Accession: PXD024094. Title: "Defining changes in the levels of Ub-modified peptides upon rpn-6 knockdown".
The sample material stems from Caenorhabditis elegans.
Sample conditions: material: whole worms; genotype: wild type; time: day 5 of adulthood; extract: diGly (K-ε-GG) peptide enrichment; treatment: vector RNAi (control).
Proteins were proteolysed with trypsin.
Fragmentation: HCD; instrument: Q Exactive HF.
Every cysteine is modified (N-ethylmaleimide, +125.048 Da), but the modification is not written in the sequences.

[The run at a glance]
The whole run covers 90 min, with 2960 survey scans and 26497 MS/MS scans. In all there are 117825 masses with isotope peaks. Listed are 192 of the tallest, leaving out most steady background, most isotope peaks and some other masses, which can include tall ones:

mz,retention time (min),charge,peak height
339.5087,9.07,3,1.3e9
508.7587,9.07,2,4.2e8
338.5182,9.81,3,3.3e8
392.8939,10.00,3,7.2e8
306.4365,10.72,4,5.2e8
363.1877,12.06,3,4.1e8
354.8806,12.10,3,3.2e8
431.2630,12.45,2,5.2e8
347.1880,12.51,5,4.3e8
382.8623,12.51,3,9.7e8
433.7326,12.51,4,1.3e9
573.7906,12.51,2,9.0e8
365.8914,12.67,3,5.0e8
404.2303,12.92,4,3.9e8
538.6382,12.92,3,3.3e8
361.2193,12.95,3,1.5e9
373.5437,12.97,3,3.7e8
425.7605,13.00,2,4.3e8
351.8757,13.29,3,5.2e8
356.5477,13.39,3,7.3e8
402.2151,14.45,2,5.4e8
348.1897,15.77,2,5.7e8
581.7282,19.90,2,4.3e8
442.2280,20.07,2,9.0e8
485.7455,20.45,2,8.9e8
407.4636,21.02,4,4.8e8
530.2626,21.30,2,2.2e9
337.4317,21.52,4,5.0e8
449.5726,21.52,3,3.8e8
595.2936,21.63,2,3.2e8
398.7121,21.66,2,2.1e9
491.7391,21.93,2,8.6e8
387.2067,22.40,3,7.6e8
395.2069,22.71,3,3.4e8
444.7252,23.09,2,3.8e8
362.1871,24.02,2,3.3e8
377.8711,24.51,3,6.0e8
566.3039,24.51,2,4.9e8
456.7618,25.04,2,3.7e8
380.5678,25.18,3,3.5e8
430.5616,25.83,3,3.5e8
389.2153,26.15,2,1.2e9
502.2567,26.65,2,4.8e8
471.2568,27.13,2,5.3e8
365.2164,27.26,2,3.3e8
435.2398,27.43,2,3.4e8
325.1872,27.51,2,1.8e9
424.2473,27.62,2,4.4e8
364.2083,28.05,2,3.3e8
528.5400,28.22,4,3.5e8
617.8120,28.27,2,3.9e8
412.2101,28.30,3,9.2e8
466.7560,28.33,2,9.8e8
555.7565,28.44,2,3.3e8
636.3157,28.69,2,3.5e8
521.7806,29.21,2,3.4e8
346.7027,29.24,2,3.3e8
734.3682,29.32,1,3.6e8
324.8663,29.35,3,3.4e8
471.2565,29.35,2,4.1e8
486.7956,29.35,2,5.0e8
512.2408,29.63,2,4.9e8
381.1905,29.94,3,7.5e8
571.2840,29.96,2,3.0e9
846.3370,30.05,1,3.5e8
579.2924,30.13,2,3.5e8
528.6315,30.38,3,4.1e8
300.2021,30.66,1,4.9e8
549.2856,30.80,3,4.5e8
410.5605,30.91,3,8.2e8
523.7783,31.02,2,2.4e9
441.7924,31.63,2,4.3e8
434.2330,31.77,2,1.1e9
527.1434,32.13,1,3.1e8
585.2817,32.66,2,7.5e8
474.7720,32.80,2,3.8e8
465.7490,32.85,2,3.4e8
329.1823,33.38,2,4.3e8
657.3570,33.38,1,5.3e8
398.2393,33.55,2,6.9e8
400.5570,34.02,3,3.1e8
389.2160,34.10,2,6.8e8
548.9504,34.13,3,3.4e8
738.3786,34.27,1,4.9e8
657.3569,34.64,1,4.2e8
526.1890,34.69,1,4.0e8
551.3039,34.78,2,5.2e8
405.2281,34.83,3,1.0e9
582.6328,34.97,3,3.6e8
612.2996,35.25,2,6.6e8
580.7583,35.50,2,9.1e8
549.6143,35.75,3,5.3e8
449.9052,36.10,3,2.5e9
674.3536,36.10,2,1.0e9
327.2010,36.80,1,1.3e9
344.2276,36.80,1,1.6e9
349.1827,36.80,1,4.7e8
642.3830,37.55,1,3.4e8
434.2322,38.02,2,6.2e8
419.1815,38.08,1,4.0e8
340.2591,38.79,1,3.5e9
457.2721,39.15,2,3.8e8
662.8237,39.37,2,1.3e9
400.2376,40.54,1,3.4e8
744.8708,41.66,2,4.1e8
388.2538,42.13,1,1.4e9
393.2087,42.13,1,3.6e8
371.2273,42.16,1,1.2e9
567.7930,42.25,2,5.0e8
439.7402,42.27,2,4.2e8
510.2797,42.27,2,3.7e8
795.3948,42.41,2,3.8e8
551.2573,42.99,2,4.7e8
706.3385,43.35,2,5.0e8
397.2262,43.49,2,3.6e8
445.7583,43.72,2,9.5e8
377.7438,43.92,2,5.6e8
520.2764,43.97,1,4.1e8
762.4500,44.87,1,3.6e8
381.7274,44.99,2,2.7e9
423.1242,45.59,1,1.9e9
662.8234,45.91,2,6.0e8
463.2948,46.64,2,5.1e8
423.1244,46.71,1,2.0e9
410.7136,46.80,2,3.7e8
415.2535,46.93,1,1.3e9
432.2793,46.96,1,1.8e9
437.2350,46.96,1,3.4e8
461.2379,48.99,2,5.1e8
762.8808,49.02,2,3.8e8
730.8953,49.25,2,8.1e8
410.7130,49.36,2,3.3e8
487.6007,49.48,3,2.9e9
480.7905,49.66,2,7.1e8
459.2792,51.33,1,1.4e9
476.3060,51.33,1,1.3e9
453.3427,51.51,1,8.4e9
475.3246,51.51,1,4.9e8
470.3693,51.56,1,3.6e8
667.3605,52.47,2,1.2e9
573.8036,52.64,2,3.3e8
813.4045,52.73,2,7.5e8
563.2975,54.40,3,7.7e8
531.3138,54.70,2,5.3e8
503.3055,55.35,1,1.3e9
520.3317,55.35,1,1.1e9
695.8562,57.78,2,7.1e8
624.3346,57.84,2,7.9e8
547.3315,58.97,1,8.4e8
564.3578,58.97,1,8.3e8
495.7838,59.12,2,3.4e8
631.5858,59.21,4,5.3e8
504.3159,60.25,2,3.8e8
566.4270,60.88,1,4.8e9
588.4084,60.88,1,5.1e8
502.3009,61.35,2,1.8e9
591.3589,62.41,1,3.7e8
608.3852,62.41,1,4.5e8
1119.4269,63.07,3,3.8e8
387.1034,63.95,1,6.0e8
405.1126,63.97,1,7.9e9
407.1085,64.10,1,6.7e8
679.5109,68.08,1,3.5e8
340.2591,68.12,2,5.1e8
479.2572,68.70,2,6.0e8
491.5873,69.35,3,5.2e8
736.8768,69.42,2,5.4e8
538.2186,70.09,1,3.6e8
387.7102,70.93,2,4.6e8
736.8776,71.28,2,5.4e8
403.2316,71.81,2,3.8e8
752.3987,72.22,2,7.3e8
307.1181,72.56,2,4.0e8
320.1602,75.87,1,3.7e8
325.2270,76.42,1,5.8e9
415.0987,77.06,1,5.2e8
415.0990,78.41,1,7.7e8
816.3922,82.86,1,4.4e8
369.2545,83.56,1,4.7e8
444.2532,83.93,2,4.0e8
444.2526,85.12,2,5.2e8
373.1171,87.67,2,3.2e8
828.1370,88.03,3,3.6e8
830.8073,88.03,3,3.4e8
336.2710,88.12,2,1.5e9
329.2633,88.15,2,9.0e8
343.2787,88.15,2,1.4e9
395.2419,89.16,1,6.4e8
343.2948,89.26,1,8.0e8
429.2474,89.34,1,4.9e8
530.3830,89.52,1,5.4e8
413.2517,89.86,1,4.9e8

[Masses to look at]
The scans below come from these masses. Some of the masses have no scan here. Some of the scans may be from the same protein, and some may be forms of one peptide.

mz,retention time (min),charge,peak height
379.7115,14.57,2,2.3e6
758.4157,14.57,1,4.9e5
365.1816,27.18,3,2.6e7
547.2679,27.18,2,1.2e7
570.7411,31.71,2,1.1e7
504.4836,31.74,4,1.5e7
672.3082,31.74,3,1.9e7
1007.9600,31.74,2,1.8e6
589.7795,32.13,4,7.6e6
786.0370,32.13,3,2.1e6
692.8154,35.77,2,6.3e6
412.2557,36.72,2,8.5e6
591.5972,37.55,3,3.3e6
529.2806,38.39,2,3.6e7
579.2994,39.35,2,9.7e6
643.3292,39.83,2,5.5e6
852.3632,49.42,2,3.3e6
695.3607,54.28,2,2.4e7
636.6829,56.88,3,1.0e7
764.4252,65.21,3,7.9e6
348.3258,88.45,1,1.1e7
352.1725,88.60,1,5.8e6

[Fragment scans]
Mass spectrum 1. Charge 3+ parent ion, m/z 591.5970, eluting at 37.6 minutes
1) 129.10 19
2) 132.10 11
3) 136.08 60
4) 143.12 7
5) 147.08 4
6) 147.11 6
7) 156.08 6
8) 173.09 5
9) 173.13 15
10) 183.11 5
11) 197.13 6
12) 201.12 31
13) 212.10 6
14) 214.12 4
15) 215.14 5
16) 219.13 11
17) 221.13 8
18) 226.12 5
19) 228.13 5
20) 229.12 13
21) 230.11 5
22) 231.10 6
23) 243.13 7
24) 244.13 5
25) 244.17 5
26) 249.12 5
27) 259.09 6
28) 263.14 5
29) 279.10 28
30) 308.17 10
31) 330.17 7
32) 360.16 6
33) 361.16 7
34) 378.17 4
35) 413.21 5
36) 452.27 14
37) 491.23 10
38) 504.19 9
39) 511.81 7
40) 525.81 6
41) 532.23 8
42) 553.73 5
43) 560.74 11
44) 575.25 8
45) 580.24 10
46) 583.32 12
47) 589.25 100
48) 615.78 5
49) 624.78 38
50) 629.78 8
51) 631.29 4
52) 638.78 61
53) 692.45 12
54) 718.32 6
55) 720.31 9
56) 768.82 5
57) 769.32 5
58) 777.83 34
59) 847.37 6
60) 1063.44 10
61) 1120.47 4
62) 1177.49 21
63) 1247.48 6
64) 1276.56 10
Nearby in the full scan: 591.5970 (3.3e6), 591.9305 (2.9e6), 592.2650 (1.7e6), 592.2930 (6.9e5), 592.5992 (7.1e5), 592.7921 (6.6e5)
Candidates:
1. GIHGEHSESEGGVYDIS: 99%
Peaks accounted for: 136.08 (imm(Y)), 143.12 (a2), 201.12 (y2-H2O), 214.12 (int GGV), 219.13 (y2), 229.12 (int DI), 263.14 (int VY), 279.10 (int YD), 308.17 (b3), 378.17 (int VYD), 532.23 (b10(2+)), 560.74 (b11(2+)), 580.24 (b12-H2O(2+)), 589.25 (b12(2+)), 629.78 (b13-H2O(2+)), 631.29 (b6), 638.78 (b13(2+)), 718.32 (b7), 720.31 (b14(2+)), 768.82 (b15-H2O(2+)), 769.32 (b15-H2O(2+)+i), 777.83 (b15(2+)), 847.37 (b8), 1063.44 (b10), 1120.47 (b11), 1177.49 (b12), 1276.56 (b13)

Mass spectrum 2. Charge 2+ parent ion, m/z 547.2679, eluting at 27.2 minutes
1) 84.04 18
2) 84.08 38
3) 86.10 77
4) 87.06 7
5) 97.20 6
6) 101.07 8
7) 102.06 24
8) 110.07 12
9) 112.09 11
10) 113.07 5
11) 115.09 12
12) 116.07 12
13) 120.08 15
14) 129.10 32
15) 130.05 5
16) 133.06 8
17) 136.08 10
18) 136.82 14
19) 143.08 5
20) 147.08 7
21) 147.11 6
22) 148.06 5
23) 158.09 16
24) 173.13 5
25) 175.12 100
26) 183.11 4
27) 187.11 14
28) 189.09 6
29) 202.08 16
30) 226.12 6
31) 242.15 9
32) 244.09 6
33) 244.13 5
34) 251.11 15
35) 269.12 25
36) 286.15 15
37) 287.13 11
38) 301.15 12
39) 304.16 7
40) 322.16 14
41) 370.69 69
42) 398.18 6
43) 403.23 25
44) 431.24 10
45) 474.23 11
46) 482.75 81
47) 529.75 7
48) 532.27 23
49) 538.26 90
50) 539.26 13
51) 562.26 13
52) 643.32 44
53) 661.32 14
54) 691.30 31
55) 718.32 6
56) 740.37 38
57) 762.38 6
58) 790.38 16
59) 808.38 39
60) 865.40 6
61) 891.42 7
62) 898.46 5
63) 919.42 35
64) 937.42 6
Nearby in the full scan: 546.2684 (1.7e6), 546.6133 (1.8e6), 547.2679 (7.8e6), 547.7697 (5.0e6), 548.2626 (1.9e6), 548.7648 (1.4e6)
Candidates:
1. ERFEEVER: 99%
Peaks accounted for: 84.04 (imm(E-H2O)), 102.06 (a1), 112.09 (imm(R-NH3)), 120.08 (imm(F)), 158.09 (y1-NH3), 175.12 (y1), 269.12 (b2-NH3), 286.15 (b2), 287.13 (y2-NH3), 304.16 (y2), 403.23 (y3), 474.23 (y7-NH3(2+)), 482.75 (y7(2+)), 532.27 (y4), 538.26 (p-H2O(2+)), 562.26 (b4), 661.32 (y5), 691.30 (b5), 762.38 (a6), 790.38 (b6), 808.38 (y6), 891.42 (a7), 919.42 (b7)

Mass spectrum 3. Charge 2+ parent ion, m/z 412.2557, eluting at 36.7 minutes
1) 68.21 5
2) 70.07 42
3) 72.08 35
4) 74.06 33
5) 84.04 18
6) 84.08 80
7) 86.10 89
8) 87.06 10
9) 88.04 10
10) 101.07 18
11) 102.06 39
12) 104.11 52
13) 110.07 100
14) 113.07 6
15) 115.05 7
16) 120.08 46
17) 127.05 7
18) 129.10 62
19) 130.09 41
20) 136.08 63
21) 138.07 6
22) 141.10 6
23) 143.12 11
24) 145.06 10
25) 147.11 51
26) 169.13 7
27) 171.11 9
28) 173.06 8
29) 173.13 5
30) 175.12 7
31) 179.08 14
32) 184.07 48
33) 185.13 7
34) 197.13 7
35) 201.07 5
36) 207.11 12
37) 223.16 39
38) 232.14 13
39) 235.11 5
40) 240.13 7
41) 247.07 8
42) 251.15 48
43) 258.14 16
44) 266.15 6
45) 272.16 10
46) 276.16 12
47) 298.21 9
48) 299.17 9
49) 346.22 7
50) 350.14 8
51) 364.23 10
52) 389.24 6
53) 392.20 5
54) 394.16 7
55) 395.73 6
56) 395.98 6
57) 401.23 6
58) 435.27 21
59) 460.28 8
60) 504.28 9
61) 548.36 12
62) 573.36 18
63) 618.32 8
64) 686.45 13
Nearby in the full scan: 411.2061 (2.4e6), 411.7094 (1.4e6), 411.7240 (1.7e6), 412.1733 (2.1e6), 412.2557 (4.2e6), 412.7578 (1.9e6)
Candidates:
1. HLIALEK: 99%
Peaks accounted for: 84.04 (imm(E-H2O)), 84.08 (imm(K-NH3)), 86.10 (imm(L/I)), 102.06 (imm(E)), 110.07 (imm(H)), 129.10 (y1-H2O), 130.09 (y1-NH3), 147.11 (y1), 223.16 (a2), 251.15 (b2), 258.14 (y2-H2O), 276.16 (y2), 298.21 (int LIA), 346.22 (b3-H2O), 364.23 (b3), 389.24 (y3), 435.27 (b4), 460.28 (y4), 548.36 (b5), 573.36 (y5), 686.45 (y6)

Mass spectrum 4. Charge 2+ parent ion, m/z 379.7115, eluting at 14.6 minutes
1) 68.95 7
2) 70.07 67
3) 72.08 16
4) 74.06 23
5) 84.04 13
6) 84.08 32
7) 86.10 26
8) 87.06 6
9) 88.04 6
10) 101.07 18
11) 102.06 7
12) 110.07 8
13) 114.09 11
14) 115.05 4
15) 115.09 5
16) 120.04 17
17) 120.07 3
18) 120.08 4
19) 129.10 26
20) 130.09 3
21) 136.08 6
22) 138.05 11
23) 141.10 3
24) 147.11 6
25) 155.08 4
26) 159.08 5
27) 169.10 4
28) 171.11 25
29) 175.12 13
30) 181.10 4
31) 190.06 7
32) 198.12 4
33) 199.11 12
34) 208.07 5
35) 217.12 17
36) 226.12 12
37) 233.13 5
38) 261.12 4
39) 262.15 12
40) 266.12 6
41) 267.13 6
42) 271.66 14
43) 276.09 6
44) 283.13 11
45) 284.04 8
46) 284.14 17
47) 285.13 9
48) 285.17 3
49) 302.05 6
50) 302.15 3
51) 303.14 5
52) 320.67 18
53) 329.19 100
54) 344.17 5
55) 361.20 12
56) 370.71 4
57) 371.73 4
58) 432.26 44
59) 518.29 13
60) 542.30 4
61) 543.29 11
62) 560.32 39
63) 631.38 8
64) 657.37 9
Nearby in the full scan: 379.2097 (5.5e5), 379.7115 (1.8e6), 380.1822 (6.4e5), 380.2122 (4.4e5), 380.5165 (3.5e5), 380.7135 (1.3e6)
Candidates:
1. TPQGISR: 98%
Peaks accounted for: 70.07 (imm(P)), 74.06 (a1), 84.04 (imm(Q-NH3)), 86.10 (imm(L/I)), 101.07 (imm(Q)), 171.11 (a2), 175.12 (y1), 181.10 (b2-H2O), 198.12 (int PQ-CO), 199.11 (b2), 226.12 (int PQ), 262.15 (y2), 271.66 (y5-H2O(2+)), 320.67 (y6-NH3(2+)), 329.19 (y6(2+)), 370.71 (p-H2O(2+)), 432.26 (y4), 542.30 (y5-H2O), 543.29 (y5-NH3), 560.32 (y5), 657.37 (y6)

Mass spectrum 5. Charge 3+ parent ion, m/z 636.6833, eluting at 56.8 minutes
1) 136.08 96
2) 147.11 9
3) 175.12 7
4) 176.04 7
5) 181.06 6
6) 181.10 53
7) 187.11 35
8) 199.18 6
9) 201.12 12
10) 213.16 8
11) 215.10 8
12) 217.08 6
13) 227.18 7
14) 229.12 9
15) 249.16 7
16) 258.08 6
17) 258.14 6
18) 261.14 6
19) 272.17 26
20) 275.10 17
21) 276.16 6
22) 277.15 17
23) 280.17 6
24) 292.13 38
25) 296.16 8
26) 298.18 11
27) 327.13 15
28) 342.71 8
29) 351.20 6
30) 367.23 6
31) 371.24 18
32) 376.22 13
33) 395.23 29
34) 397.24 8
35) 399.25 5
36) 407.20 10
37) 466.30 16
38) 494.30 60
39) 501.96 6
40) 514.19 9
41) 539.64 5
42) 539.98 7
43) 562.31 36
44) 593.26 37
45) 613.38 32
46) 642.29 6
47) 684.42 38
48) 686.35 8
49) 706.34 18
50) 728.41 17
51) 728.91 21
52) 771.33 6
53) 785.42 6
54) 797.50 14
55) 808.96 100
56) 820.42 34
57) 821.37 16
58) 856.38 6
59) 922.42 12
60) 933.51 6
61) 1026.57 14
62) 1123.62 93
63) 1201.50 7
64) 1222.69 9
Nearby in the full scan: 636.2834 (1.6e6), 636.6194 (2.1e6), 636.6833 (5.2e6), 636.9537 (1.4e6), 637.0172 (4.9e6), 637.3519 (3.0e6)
Candidates:
1. YQPPTVVPGGDLAK(gg)VPR: 99%
Peaks accounted for: 136.08 (imm(Y)), 175.12 (y1), 201.12 (int TV), 229.12 (int DL), 272.17 (y2), 275.10 (b2-NH3), 280.17 (int PTV-H2O), 292.13 (b2), 296.16 (int PPT), 298.18 (int PTV), 327.13 (int PGGD), 342.71 (y5(2+)), 371.24 (y3), 395.23 (int PPTV), 397.24 (int PTVV), 399.25 (y6(2+)), 494.30 (int PPTVV), 539.64 (y15(3+)), 539.98 (y15(3+)+i), 562.31 (y10(2+)), 613.38 (y4), 684.42 (y5), 686.35 (b6), 785.42 (b7), 797.50 (y6), 808.96 (y15(2+)), 1026.57 (y9), 1123.62 (y10), 1222.69 (y11)

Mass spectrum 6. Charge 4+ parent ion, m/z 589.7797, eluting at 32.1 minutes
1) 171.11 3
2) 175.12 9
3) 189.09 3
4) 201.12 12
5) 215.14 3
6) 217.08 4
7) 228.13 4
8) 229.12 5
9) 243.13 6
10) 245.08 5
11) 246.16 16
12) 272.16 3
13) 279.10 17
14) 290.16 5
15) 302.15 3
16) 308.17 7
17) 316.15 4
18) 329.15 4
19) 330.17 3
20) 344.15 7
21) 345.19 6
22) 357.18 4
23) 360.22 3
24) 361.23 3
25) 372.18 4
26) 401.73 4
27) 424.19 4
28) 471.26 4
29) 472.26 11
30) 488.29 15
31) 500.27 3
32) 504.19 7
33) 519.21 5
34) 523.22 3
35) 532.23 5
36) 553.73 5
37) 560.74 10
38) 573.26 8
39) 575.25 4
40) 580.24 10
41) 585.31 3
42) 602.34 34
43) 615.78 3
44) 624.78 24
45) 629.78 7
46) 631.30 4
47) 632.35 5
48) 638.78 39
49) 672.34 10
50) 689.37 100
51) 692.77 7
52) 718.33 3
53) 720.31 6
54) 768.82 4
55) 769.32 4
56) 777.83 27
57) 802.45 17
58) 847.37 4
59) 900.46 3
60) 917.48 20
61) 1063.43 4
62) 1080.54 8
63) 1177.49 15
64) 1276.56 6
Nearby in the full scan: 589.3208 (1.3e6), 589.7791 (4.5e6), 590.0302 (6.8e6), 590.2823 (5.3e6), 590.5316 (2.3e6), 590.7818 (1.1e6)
Compared with scan 1, this peptide measures about 583.32 Da heavier. Recurring here: scan 1's b8, b10(2+), b11(2+), b12, b13, b13(2+), b14(2+) and b15(2+). Shifted by that mass: that scan's y2 to 802.45 (y6 here).
Candidates:
1. GIHGEHSESEGGVYDISNK(gg)AR: 99%
Peaks accounted for: 171.11 (b2), 175.12 (y1), 189.09 (int SE-CO), 201.12 (int IS), 217.08 (int SE), 229.12 (int DI), 246.16 (y2), 279.10 (int YD), 290.16 (b3-H2O), 308.17 (b3), 316.15 (b6(2+)), 345.19 (y5(2+)), 401.73 (y6(2+)), 424.19 (b8(2+)), 488.29 (y3), 523.22 (b10-H2O(2+)), 532.23 (b10(2+)), 560.74 (b11(2+)), 580.24 (b12-H2O(2+)), 585.31 (y4-NH3), 602.34 (y4), 629.78 (b13-H2O(2+)), 631.30 (b6), 638.78 (b13(2+)), 672.34 (y5-NH3), 689.37 (y5), 718.33 (b7), 720.31 (b14(2+)), 768.82 (b15-H2O(2+)), 769.32 (b15-H2O(2+)+i), 777.83 (b15(2+)), 802.45 (y6), 847.37 (b8), 900.46 (y7-NH3), 917.48 (y7), 1080.54 (y8), 1177.49 (b12), 1276.56 (b13)

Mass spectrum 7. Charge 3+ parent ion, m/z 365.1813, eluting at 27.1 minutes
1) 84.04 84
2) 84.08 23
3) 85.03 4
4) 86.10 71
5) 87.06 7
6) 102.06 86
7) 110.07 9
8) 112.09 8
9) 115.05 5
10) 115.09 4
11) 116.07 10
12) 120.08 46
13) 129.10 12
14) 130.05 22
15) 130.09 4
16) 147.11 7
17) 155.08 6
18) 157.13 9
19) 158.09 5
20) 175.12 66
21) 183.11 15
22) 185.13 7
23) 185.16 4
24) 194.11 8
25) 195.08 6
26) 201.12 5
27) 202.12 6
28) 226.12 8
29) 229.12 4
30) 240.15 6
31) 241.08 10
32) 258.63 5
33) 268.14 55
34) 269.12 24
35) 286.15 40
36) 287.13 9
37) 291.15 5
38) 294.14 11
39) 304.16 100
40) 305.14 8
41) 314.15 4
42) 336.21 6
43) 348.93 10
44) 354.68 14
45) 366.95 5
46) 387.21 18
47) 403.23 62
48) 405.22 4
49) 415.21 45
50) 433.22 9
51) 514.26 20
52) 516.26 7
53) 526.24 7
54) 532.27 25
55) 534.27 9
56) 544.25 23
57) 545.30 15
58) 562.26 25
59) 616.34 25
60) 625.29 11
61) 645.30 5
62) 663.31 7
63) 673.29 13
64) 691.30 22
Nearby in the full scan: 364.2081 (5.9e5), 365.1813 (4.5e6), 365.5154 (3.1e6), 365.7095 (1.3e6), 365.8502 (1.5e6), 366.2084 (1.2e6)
The same neutral mass as scan 2, in a different charge state and at about the same time. Shared peaks include scan 2's b2, b4, b5, y1, y2, y3 and y4.
Candidates:
1. ERFEEVER: 99%
Peaks accounted for: 84.04 (imm(E-H2O)), 102.06 (a1), 112.09 (imm(R-NH3)), 120.08 (imm(F)), 158.09 (y1-NH3), 175.12 (y1), 201.12 (int EV-CO), 202.12 (y3(2+)), 229.12 (int EV), 268.14 (b2-H2O), 269.12 (b2-NH3), 286.15 (b2), 287.13 (y2-NH3), 304.16 (y2), 403.23 (y3), 405.22 (a3), 415.21 (b3-H2O), 433.22 (b3), 514.26 (y4-H2O), 532.27 (y4), 534.27 (a4), 544.25 (b4-H2O), 562.26 (b4), 663.31 (a5), 673.29 (b5-H2O), 691.30 (b5)

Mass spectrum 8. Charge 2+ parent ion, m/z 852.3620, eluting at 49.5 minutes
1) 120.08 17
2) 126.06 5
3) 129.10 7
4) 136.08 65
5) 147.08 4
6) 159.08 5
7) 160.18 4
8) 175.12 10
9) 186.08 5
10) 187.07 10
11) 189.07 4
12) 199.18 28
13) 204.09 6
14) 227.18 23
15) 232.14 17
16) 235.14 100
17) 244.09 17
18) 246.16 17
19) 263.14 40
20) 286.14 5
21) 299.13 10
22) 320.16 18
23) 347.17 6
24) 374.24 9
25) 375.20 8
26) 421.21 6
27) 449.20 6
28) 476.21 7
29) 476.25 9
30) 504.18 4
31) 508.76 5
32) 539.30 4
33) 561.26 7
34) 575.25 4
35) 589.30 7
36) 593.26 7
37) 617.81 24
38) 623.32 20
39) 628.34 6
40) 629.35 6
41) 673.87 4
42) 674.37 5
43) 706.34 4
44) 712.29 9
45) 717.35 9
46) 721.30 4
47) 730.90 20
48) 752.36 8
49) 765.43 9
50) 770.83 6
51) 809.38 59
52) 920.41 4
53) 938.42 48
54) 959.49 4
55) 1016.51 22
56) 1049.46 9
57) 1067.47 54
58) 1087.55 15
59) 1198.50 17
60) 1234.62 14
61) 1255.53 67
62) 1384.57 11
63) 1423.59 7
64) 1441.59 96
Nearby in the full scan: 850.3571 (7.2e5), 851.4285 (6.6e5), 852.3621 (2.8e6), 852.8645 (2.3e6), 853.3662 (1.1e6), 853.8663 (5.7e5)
Candidates:
1. YVGEGMEEGEFTEAR: 99%
Peaks accounted for: 120.08 (imm(F)), 136.08 (imm(Y)), 159.08 (int GE-CO), 175.12 (y1), 187.07 (int GE), 189.07 (int GM), 235.14 (a2), 244.09 (int GEG), 246.16 (y2), 263.14 (b2), 286.14 (int VGE), 320.16 (b3), 375.20 (y3), 421.21 (a4), 449.20 (b4), 476.25 (y4), 623.32 (y5), 712.29 (y13-H2O(2+)), 721.30 (y13(2+)), 752.36 (y6), 770.83 (y14(2+)), 809.38 (y7), 920.41 (y8-H2O), 938.42 (y8), 1049.46 (y9-H2O), 1067.47 (y9), 1198.50 (y10), 1255.53 (y11), 1384.57 (y12), 1423.59 (y13-H2O), 1441.59 (y13)

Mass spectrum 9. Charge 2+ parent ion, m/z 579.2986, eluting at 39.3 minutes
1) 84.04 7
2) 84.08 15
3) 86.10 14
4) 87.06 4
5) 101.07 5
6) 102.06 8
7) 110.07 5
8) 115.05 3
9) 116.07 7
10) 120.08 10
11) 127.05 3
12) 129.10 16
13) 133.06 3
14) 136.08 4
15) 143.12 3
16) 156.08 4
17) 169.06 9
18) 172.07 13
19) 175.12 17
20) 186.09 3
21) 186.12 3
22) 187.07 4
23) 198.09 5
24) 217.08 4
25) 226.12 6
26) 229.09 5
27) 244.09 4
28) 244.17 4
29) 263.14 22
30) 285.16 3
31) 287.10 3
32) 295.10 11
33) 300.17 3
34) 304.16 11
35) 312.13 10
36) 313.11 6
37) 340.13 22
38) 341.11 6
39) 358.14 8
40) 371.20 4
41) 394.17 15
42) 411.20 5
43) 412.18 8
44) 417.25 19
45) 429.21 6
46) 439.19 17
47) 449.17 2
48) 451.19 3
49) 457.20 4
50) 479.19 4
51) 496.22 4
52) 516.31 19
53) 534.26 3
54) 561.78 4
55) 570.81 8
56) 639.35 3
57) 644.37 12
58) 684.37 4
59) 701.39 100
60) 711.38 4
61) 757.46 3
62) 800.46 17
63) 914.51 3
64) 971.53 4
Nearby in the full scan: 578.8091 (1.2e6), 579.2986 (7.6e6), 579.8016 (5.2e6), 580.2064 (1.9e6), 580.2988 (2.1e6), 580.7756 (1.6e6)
Candidates:
1. EGGNVGQVLER: 99%
Peaks accounted for: 84.04 (imm(E-H2O)), 86.10 (imm(L/I)), 87.06 (imm(N)), 101.07 (imm(Q)), 102.06 (a1), 115.05 (int GG), 169.06 (b2-H2O), 172.07 (int GN), 175.12 (y1), 186.09 (int GQ), 187.07 (b2), 229.09 (int GGN), 244.09 (b3), 285.16 (int VGQ), 304.16 (y2), 340.13 (b4-H2O), 341.11 (b4-NH3), 358.14 (b4), 417.25 (y3), 429.21 (a5), 439.19 (b5-H2O), 457.20 (b5), 496.22 (b6-H2O), 516.31 (y4), 644.37 (y5), 684.37 (y6-NH3), 701.39 (y6), 800.46 (y7), 914.51 (y8), 971.53 (y9)

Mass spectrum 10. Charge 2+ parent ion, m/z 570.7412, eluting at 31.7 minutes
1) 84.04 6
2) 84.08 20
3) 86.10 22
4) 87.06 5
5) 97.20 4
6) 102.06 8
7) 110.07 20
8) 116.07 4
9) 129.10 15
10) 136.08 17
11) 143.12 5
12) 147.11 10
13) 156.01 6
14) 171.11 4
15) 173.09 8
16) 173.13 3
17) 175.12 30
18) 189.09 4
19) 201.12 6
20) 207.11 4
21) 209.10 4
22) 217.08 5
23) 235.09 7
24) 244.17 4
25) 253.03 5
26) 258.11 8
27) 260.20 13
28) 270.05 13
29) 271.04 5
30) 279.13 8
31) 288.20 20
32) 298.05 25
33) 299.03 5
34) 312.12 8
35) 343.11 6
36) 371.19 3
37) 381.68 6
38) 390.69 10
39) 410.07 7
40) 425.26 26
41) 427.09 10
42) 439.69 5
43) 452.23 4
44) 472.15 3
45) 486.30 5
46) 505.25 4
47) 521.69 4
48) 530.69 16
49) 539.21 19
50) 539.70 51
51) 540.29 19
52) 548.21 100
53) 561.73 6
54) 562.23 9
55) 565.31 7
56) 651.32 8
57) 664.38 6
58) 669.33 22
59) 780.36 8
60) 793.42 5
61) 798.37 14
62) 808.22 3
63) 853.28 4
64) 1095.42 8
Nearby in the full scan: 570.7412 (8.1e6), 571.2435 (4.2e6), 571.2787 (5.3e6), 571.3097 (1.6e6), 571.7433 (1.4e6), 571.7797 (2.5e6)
Candidates:
1. CNEEDHLR: 99%
Peaks accounted for: 84.04 (imm(E-H2O)), 86.10 (imm(L/I)), 87.06 (imm(N)), 102.06 (imm(E)), 110.07 (imm(H)), 175.12 (y1), 288.20 (y2), 343.11 (b2), 390.69 (y6-H2O(2+)), 425.26 (y3), 472.15 (b3), 540.29 (y4), 561.73 (p-H2O(2+)), 562.23 (p-NH3(2+)), 651.32 (y5-H2O), 669.33 (y5), 780.36 (y6-H2O), 798.37 (y6), 853.28 (b6)

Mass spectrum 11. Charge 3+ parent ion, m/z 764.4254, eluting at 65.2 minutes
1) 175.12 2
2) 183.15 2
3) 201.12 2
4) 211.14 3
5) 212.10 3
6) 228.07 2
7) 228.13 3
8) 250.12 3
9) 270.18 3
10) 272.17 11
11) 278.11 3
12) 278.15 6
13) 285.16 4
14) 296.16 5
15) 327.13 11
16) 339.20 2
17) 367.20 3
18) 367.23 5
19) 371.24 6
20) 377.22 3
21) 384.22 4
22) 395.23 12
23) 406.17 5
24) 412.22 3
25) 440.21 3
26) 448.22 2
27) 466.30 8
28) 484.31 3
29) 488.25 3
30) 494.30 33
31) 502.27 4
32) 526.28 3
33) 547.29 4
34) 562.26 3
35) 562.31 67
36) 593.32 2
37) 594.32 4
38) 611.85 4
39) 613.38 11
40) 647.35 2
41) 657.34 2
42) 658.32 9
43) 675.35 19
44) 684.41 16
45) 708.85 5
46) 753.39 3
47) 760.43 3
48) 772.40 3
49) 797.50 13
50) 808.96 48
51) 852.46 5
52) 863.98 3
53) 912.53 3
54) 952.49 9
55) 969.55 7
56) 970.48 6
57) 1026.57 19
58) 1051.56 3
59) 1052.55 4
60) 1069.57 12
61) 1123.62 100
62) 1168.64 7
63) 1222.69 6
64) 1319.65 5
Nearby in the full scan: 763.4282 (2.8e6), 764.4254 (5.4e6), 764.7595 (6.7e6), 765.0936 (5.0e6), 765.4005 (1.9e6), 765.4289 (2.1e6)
Relative to scan 5, the neutral mass is about 383.23 Da heavier. Shared peaks include that scan's y4, y5, y6, y9, y10, y10(2+), y11 and y15(2+). Shifted by that mass: that scan's b2 to 675.35 (b6 here), b6 to 1069.57 (b10 here), b7 to 1168.64 (b11 here).
Candidates:
1. VGINYQPPTVVPGGDLAK(gg)VPR: 99%
Peaks accounted for: 175.12 (y1), 201.12 (int TV), 212.10 (int PGG), 228.13 (int IN), 250.12 (int NY-CO), 270.18 (b3), 272.17 (y2), 278.11 (int NY), 278.15 (int PPT-H2O), 285.16 (int GIN), 296.16 (int PPT), 327.13 (int PGGD), 367.20 (b4-NH3), 371.24 (y3), 384.22 (b4), 395.23 (int PPTV), 406.17 (int NYQ), 440.21 (int PGGDL), 448.22 (int GINY), 494.30 (int PPTVV), 547.29 (b5), 562.31 (y10(2+)), 611.85 (y11(2+)), 613.38 (y4), 647.35 (a6), 657.34 (b6-H2O), 658.32 (b6-NH3), 675.35 (b6), 684.41 (y5), 760.43 (y14(2+)), 772.40 (b7), 797.50 (y6), 808.96 (y15(2+)), 863.98 (y16-H2O(2+)), 912.53 (y7), 952.49 (b9-H2O), 969.55 (y8), 1026.57 (y9), 1051.56 (b10-H2O), 1069.57 (b10), 1123.62 (y10), 1168.64 (b11), 1222.69 (y11)

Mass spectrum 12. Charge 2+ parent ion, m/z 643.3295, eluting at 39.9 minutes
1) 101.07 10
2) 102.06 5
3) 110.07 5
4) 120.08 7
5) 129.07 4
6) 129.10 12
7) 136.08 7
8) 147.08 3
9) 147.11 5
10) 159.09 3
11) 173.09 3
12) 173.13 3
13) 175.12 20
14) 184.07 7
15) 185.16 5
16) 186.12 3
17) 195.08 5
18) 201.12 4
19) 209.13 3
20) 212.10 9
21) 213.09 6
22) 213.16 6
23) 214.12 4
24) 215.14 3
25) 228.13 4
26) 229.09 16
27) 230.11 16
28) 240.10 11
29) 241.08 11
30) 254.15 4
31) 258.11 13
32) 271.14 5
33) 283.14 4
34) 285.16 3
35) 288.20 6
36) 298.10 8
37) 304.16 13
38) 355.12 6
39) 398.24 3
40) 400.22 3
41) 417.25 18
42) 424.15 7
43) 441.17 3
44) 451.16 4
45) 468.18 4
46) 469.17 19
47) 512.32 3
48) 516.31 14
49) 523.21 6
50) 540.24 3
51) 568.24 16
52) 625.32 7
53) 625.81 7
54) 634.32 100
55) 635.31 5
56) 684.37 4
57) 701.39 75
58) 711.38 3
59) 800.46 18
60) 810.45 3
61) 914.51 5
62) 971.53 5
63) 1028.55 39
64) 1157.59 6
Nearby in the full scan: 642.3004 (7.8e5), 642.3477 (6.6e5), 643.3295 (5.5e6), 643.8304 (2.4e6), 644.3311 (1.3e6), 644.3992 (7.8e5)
Compared with scan 9, this peptide measures about 128.06 Da heavier. The peaks in common include that scan's y1, y2, y3, y4, y6, y7, y8 and y9.
Candidates:
1. QEGGNVGQVLER: 99%
Peaks accounted for: 101.07 (a1), 102.06 (imm(E)), 175.12 (y1), 185.16 (int VL-CO), 186.12 (int NV-CO), 213.16 (int VL), 214.12 (int NV), 228.13 (int QV), 229.09 (int GGN), 230.11 (a2), 240.10 (b2-H2O), 241.08 (b2-NH3), 258.11 (b2), 271.14 (int GNV), 285.16 (int VGQ), 298.10 (b3-NH3), 304.16 (y2), 355.12 (b4-NH3), 398.24 (int GQVL), 400.22 (y3-NH3), 417.25 (y3), 468.18 (b5-H2O), 469.17 (b5-NH3), 516.31 (y4), 568.24 (b6-NH3), 634.32 (p-H2O(2+)), 684.37 (y6-NH3), 701.39 (y6), 800.46 (y7), 914.51 (y8), 971.53 (y9), 1028.55 (y10), 1157.59 (y11)

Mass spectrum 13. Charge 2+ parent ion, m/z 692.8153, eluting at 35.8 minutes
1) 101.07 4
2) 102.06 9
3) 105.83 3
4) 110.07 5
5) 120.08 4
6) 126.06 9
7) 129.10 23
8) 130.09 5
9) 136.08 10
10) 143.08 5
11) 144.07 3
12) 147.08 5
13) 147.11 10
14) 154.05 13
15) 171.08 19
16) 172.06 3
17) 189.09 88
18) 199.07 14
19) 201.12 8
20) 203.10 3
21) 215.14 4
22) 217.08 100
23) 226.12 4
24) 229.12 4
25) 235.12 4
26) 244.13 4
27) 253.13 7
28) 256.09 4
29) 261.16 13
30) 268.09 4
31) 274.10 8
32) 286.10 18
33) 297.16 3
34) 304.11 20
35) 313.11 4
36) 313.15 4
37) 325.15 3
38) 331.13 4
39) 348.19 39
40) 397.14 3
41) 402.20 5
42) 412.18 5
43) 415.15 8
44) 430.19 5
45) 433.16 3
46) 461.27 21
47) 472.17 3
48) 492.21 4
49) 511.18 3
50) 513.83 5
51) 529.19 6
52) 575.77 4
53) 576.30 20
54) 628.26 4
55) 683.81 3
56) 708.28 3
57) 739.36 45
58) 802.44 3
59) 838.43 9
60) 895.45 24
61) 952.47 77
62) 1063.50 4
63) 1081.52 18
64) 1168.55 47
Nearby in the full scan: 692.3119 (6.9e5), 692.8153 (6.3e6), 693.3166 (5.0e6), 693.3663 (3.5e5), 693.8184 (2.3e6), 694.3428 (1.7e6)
Candidates:
1. SESEGGVYDISNK: 99%
Peaks accounted for: 102.06 (imm(E)), 129.10 (y1-H2O), 130.09 (y1-NH3), 136.08 (imm(Y)), 147.11 (y1), 189.09 (a2), 199.07 (b2-H2O), 201.12 (int IS), 217.08 (b2), 229.12 (int DI), 244.13 (y2-NH3), 256.09 (int SEG-H2O), 261.16 (y2), 274.10 (int SEG), 286.10 (b3-H2O), 304.11 (b3), 331.13 (int SEGG), 348.19 (y3), 415.15 (b4-H2O), 430.19 (int DISN), 433.16 (b4), 461.27 (y4), 472.17 (b5-H2O), 529.19 (b6-H2O), 575.77 (y11-H2O(2+)), 576.30 (y5), 628.26 (b7-H2O), 683.81 (p-H2O(2+)), 739.36 (y6), 838.43 (y7), 895.45 (y8), 952.47 (y9), 1063.50 (y10-H2O), 1081.52 (y10), 1168.55 (y11)

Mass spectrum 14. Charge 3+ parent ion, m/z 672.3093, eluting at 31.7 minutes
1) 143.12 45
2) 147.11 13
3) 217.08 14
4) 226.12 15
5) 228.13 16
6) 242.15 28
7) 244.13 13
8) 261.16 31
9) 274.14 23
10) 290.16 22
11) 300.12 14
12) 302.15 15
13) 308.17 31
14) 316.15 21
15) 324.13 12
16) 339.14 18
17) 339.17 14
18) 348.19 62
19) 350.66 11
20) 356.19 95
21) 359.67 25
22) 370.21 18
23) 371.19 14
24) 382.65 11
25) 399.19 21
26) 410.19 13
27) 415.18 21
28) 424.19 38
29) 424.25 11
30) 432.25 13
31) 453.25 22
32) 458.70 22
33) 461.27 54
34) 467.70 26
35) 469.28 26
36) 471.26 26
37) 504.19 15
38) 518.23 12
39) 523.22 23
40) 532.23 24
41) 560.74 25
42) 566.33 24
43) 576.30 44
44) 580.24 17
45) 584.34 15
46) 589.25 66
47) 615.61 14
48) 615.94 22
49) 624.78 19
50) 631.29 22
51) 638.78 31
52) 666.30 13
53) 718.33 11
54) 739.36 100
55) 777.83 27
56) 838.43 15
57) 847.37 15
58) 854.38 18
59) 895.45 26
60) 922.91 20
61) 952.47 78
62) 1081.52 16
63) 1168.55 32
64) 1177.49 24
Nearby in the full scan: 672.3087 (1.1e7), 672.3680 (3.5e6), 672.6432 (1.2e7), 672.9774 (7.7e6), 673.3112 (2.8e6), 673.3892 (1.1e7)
Against scan 1, the neutral mass is about 242.14 Da heavier. Shared peaks include that scan's b7, b8, b10(2+), b11(2+), b12, b12(2+), b13(2+) and b15(2+). Shifted by that mass: that scan's y2 to 461.27 (y4 here).
Candidates:
1. GIHGEHSESEGGVYDISNK: 99%
Peaks accounted for: 143.12 (a2), 147.11 (y1), 217.08 (int SE), 244.13 (y2-NH3), 261.16 (y2), 290.16 (b3-H2O), 308.17 (b3), 316.15 (b6(2+)), 324.13 (int HGE), 348.19 (y3), 350.66 (b7-H2O(2+)), 359.67 (b7(2+)), 415.18 (b8-H2O(2+)), 424.19 (b8(2+)), 458.70 (b9-H2O(2+)), 461.27 (y4), 467.70 (b9(2+)), 523.22 (b10-H2O(2+)), 532.23 (b10(2+)), 560.74 (b11(2+)), 576.30 (y5), 580.24 (b12-H2O(2+)), 589.25 (b12(2+)), 615.61 (y17(3+)), 615.94 (y17(3+)+i), 631.29 (b6), 638.78 (b13(2+)), 666.30 (p-H2O(3+)), 718.33 (b7), 739.36 (y6), 777.83 (b15(2+)), 838.43 (y7), 847.37 (b8), 854.38 (y16(2+)), 895.45 (y8), 922.91 (y17(2+)), 952.47 (y9), 1081.52 (y10), 1168.55 (y11), 1177.49 (b12)

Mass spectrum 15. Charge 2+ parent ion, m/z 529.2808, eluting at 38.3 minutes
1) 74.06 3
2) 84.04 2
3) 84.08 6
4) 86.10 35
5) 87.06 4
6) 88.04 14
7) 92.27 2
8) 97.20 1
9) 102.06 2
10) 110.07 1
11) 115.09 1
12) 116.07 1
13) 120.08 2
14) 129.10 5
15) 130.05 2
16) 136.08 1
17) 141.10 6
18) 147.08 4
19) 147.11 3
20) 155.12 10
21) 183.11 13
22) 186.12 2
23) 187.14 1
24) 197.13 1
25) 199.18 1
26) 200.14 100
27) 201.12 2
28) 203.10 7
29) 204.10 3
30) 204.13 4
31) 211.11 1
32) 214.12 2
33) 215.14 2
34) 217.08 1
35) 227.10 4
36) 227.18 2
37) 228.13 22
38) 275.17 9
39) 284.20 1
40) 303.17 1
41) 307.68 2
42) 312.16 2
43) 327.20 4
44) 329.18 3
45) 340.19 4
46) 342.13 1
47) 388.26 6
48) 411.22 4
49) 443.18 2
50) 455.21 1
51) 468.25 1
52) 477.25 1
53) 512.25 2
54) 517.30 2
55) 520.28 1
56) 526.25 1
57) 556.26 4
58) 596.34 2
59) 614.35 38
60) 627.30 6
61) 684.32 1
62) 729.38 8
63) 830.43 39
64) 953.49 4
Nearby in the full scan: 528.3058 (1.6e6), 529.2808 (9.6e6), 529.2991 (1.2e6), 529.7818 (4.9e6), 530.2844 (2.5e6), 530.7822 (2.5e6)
Candidates:
1. NITDPELAGK: 99%
Peaks accounted for: 74.06 (imm(T)), 84.04 (imm(E-H2O)), 84.08 (imm(K-NH3)), 86.10 (imm(L/I)), 87.06 (a1), 88.04 (imm(D)), 102.06 (imm(E)), 129.10 (y1-H2O), 147.11 (y1), 186.12 (y2-H2O), 187.14 (int IT-CO), 197.13 (int IT-H2O), 200.14 (a2), 204.13 (y2), 211.11 (b2-NH3), 215.14 (int IT), 217.08 (int TD), 227.10 (int PE), 228.13 (b2), 275.17 (y3), 307.68 (y6(2+)), 312.16 (b3-NH3), 329.18 (b3), 340.19 (int PEL), 342.13 (int DPE), 388.26 (y4), 411.22 (int PELA), 443.18 (int TDPE), 455.21 (int DPEL), 468.25 (int PELAG), 517.30 (y5), 520.28 (p-H2O(2+)), 596.34 (y6-H2O), 614.35 (y6), 729.38 (y7), 830.43 (y8)

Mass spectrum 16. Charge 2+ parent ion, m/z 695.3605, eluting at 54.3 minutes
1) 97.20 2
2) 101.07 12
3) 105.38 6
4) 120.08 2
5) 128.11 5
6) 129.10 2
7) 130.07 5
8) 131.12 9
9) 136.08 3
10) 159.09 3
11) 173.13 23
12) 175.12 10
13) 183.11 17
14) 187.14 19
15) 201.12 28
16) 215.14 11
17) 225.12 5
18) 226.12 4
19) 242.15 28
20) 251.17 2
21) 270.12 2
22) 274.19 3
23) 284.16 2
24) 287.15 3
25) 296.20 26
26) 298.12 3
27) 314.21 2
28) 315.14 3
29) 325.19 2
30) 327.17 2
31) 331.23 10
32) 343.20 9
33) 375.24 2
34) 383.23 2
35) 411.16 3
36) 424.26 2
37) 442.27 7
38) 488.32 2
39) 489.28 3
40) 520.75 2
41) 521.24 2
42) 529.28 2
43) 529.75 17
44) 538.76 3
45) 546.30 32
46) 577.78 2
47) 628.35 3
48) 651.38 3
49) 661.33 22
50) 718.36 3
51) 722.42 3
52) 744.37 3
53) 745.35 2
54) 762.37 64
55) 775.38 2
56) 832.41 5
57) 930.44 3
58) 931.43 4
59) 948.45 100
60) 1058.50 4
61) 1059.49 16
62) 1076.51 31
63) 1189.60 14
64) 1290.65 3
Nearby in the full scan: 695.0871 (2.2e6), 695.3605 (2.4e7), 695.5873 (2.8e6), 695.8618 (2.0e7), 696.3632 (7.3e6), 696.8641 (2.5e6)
Candidates:
1. VTLQWTDGNTVR: 99%
Peaks accounted for: 101.07 (imm(Q)), 159.09 (imm(W)), 173.13 (a2), 175.12 (y1), 183.11 (b2-H2O), 187.14 (int TL-CO), 201.12 (b2), 215.14 (int TL), 242.15 (int LQ), 274.19 (y2), 287.15 (int QW-CO), 296.20 (b3-H2O), 314.21 (b3), 315.14 (int QW), 325.19 (int TLQ-H2O), 343.20 (int TLQ), 375.24 (y3), 424.26 (b4-H2O), 442.27 (b4), 489.28 (y4), 529.28 (y5-NH3), 529.75 (y9-H2O(2+)), 538.76 (y9(2+)), 546.30 (y5), 628.35 (b5), 661.33 (y6), 744.37 (y7-H2O), 745.35 (y7-NH3), 762.37 (y7), 930.44 (y8-H2O), 931.43 (y8-NH3), 948.45 (y8), 1058.50 (y9-H2O), 1059.49 (y9-NH3), 1076.51 (y9), 1189.60 (y10), 1290.65 (y11)

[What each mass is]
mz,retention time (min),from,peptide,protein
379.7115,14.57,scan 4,TPQGISR,vit-6
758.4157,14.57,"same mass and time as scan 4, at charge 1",TPQGISR,vit-6
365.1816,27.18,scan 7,ERFEEVER,vit-6
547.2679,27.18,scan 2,ERFEEVER,vit-6
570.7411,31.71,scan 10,CNEEDHLR,F46H5.3
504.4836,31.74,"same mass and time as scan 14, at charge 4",GIHGEHSESEGGVYDISNK,F46H5.3
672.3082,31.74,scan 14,GIHGEHSESEGGVYDISNK,F46H5.3
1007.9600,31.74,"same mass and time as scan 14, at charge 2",GIHGEHSESEGGVYDISNK,F46H5.3
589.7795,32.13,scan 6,GIHGEHSESEGGVYDISNK(gg)AR,F46H5.3
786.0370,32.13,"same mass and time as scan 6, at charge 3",GIHGEHSESEGGVYDISNK(gg)AR,F46H5.3
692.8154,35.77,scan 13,SESEGGVYDISNK,F46H5.3
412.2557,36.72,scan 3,HLIALEK,F46H5.3
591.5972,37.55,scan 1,GIHGEHSESEGGVYDIS,F46H5.3
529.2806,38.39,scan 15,NITDPELAGK,F46H5.3
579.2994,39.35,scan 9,EGGNVGQVLER,F46H5.3
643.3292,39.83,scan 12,QEGGNVGQVLER,F46H5.3
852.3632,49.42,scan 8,YVGEGMEEGEFTEAR,tba-2
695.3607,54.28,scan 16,VTLQWTDGNTVR,vit-6
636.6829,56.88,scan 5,YQPPTVVPGGDLAK(gg)VPR,tba-2 (or a close relative)
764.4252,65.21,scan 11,VGINYQPPTVVPGGDLAK(gg)VPR,tba-2 (or a close relative)
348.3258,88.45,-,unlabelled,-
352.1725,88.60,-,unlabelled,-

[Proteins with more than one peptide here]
- Scans 1, 3, 6, 9, 10, 12, 13, 14 and 15: 9 peptides of Probable arginine kinase F46H5.3 (F46H5.3, Q10454). These scans cover residues 198-207, 263-270, 275-286, 350-370 and 388-394 of its 396 residues.
- Scans 2, 4, 7 and 16: 3 peptides of Vitellogenin-6 (vit-6, P18948). These scans cover residues 57-63, 68-79 and 103-110 of its 1651 residues.
- Scans 5, 8 and 11: 3 peptides of Tubulin alpha-2 chain (tba-2, P34690). These scans cover residues 351-371 and 406-420 of its 448 residues. 2 of the peptides could also come from a close relative.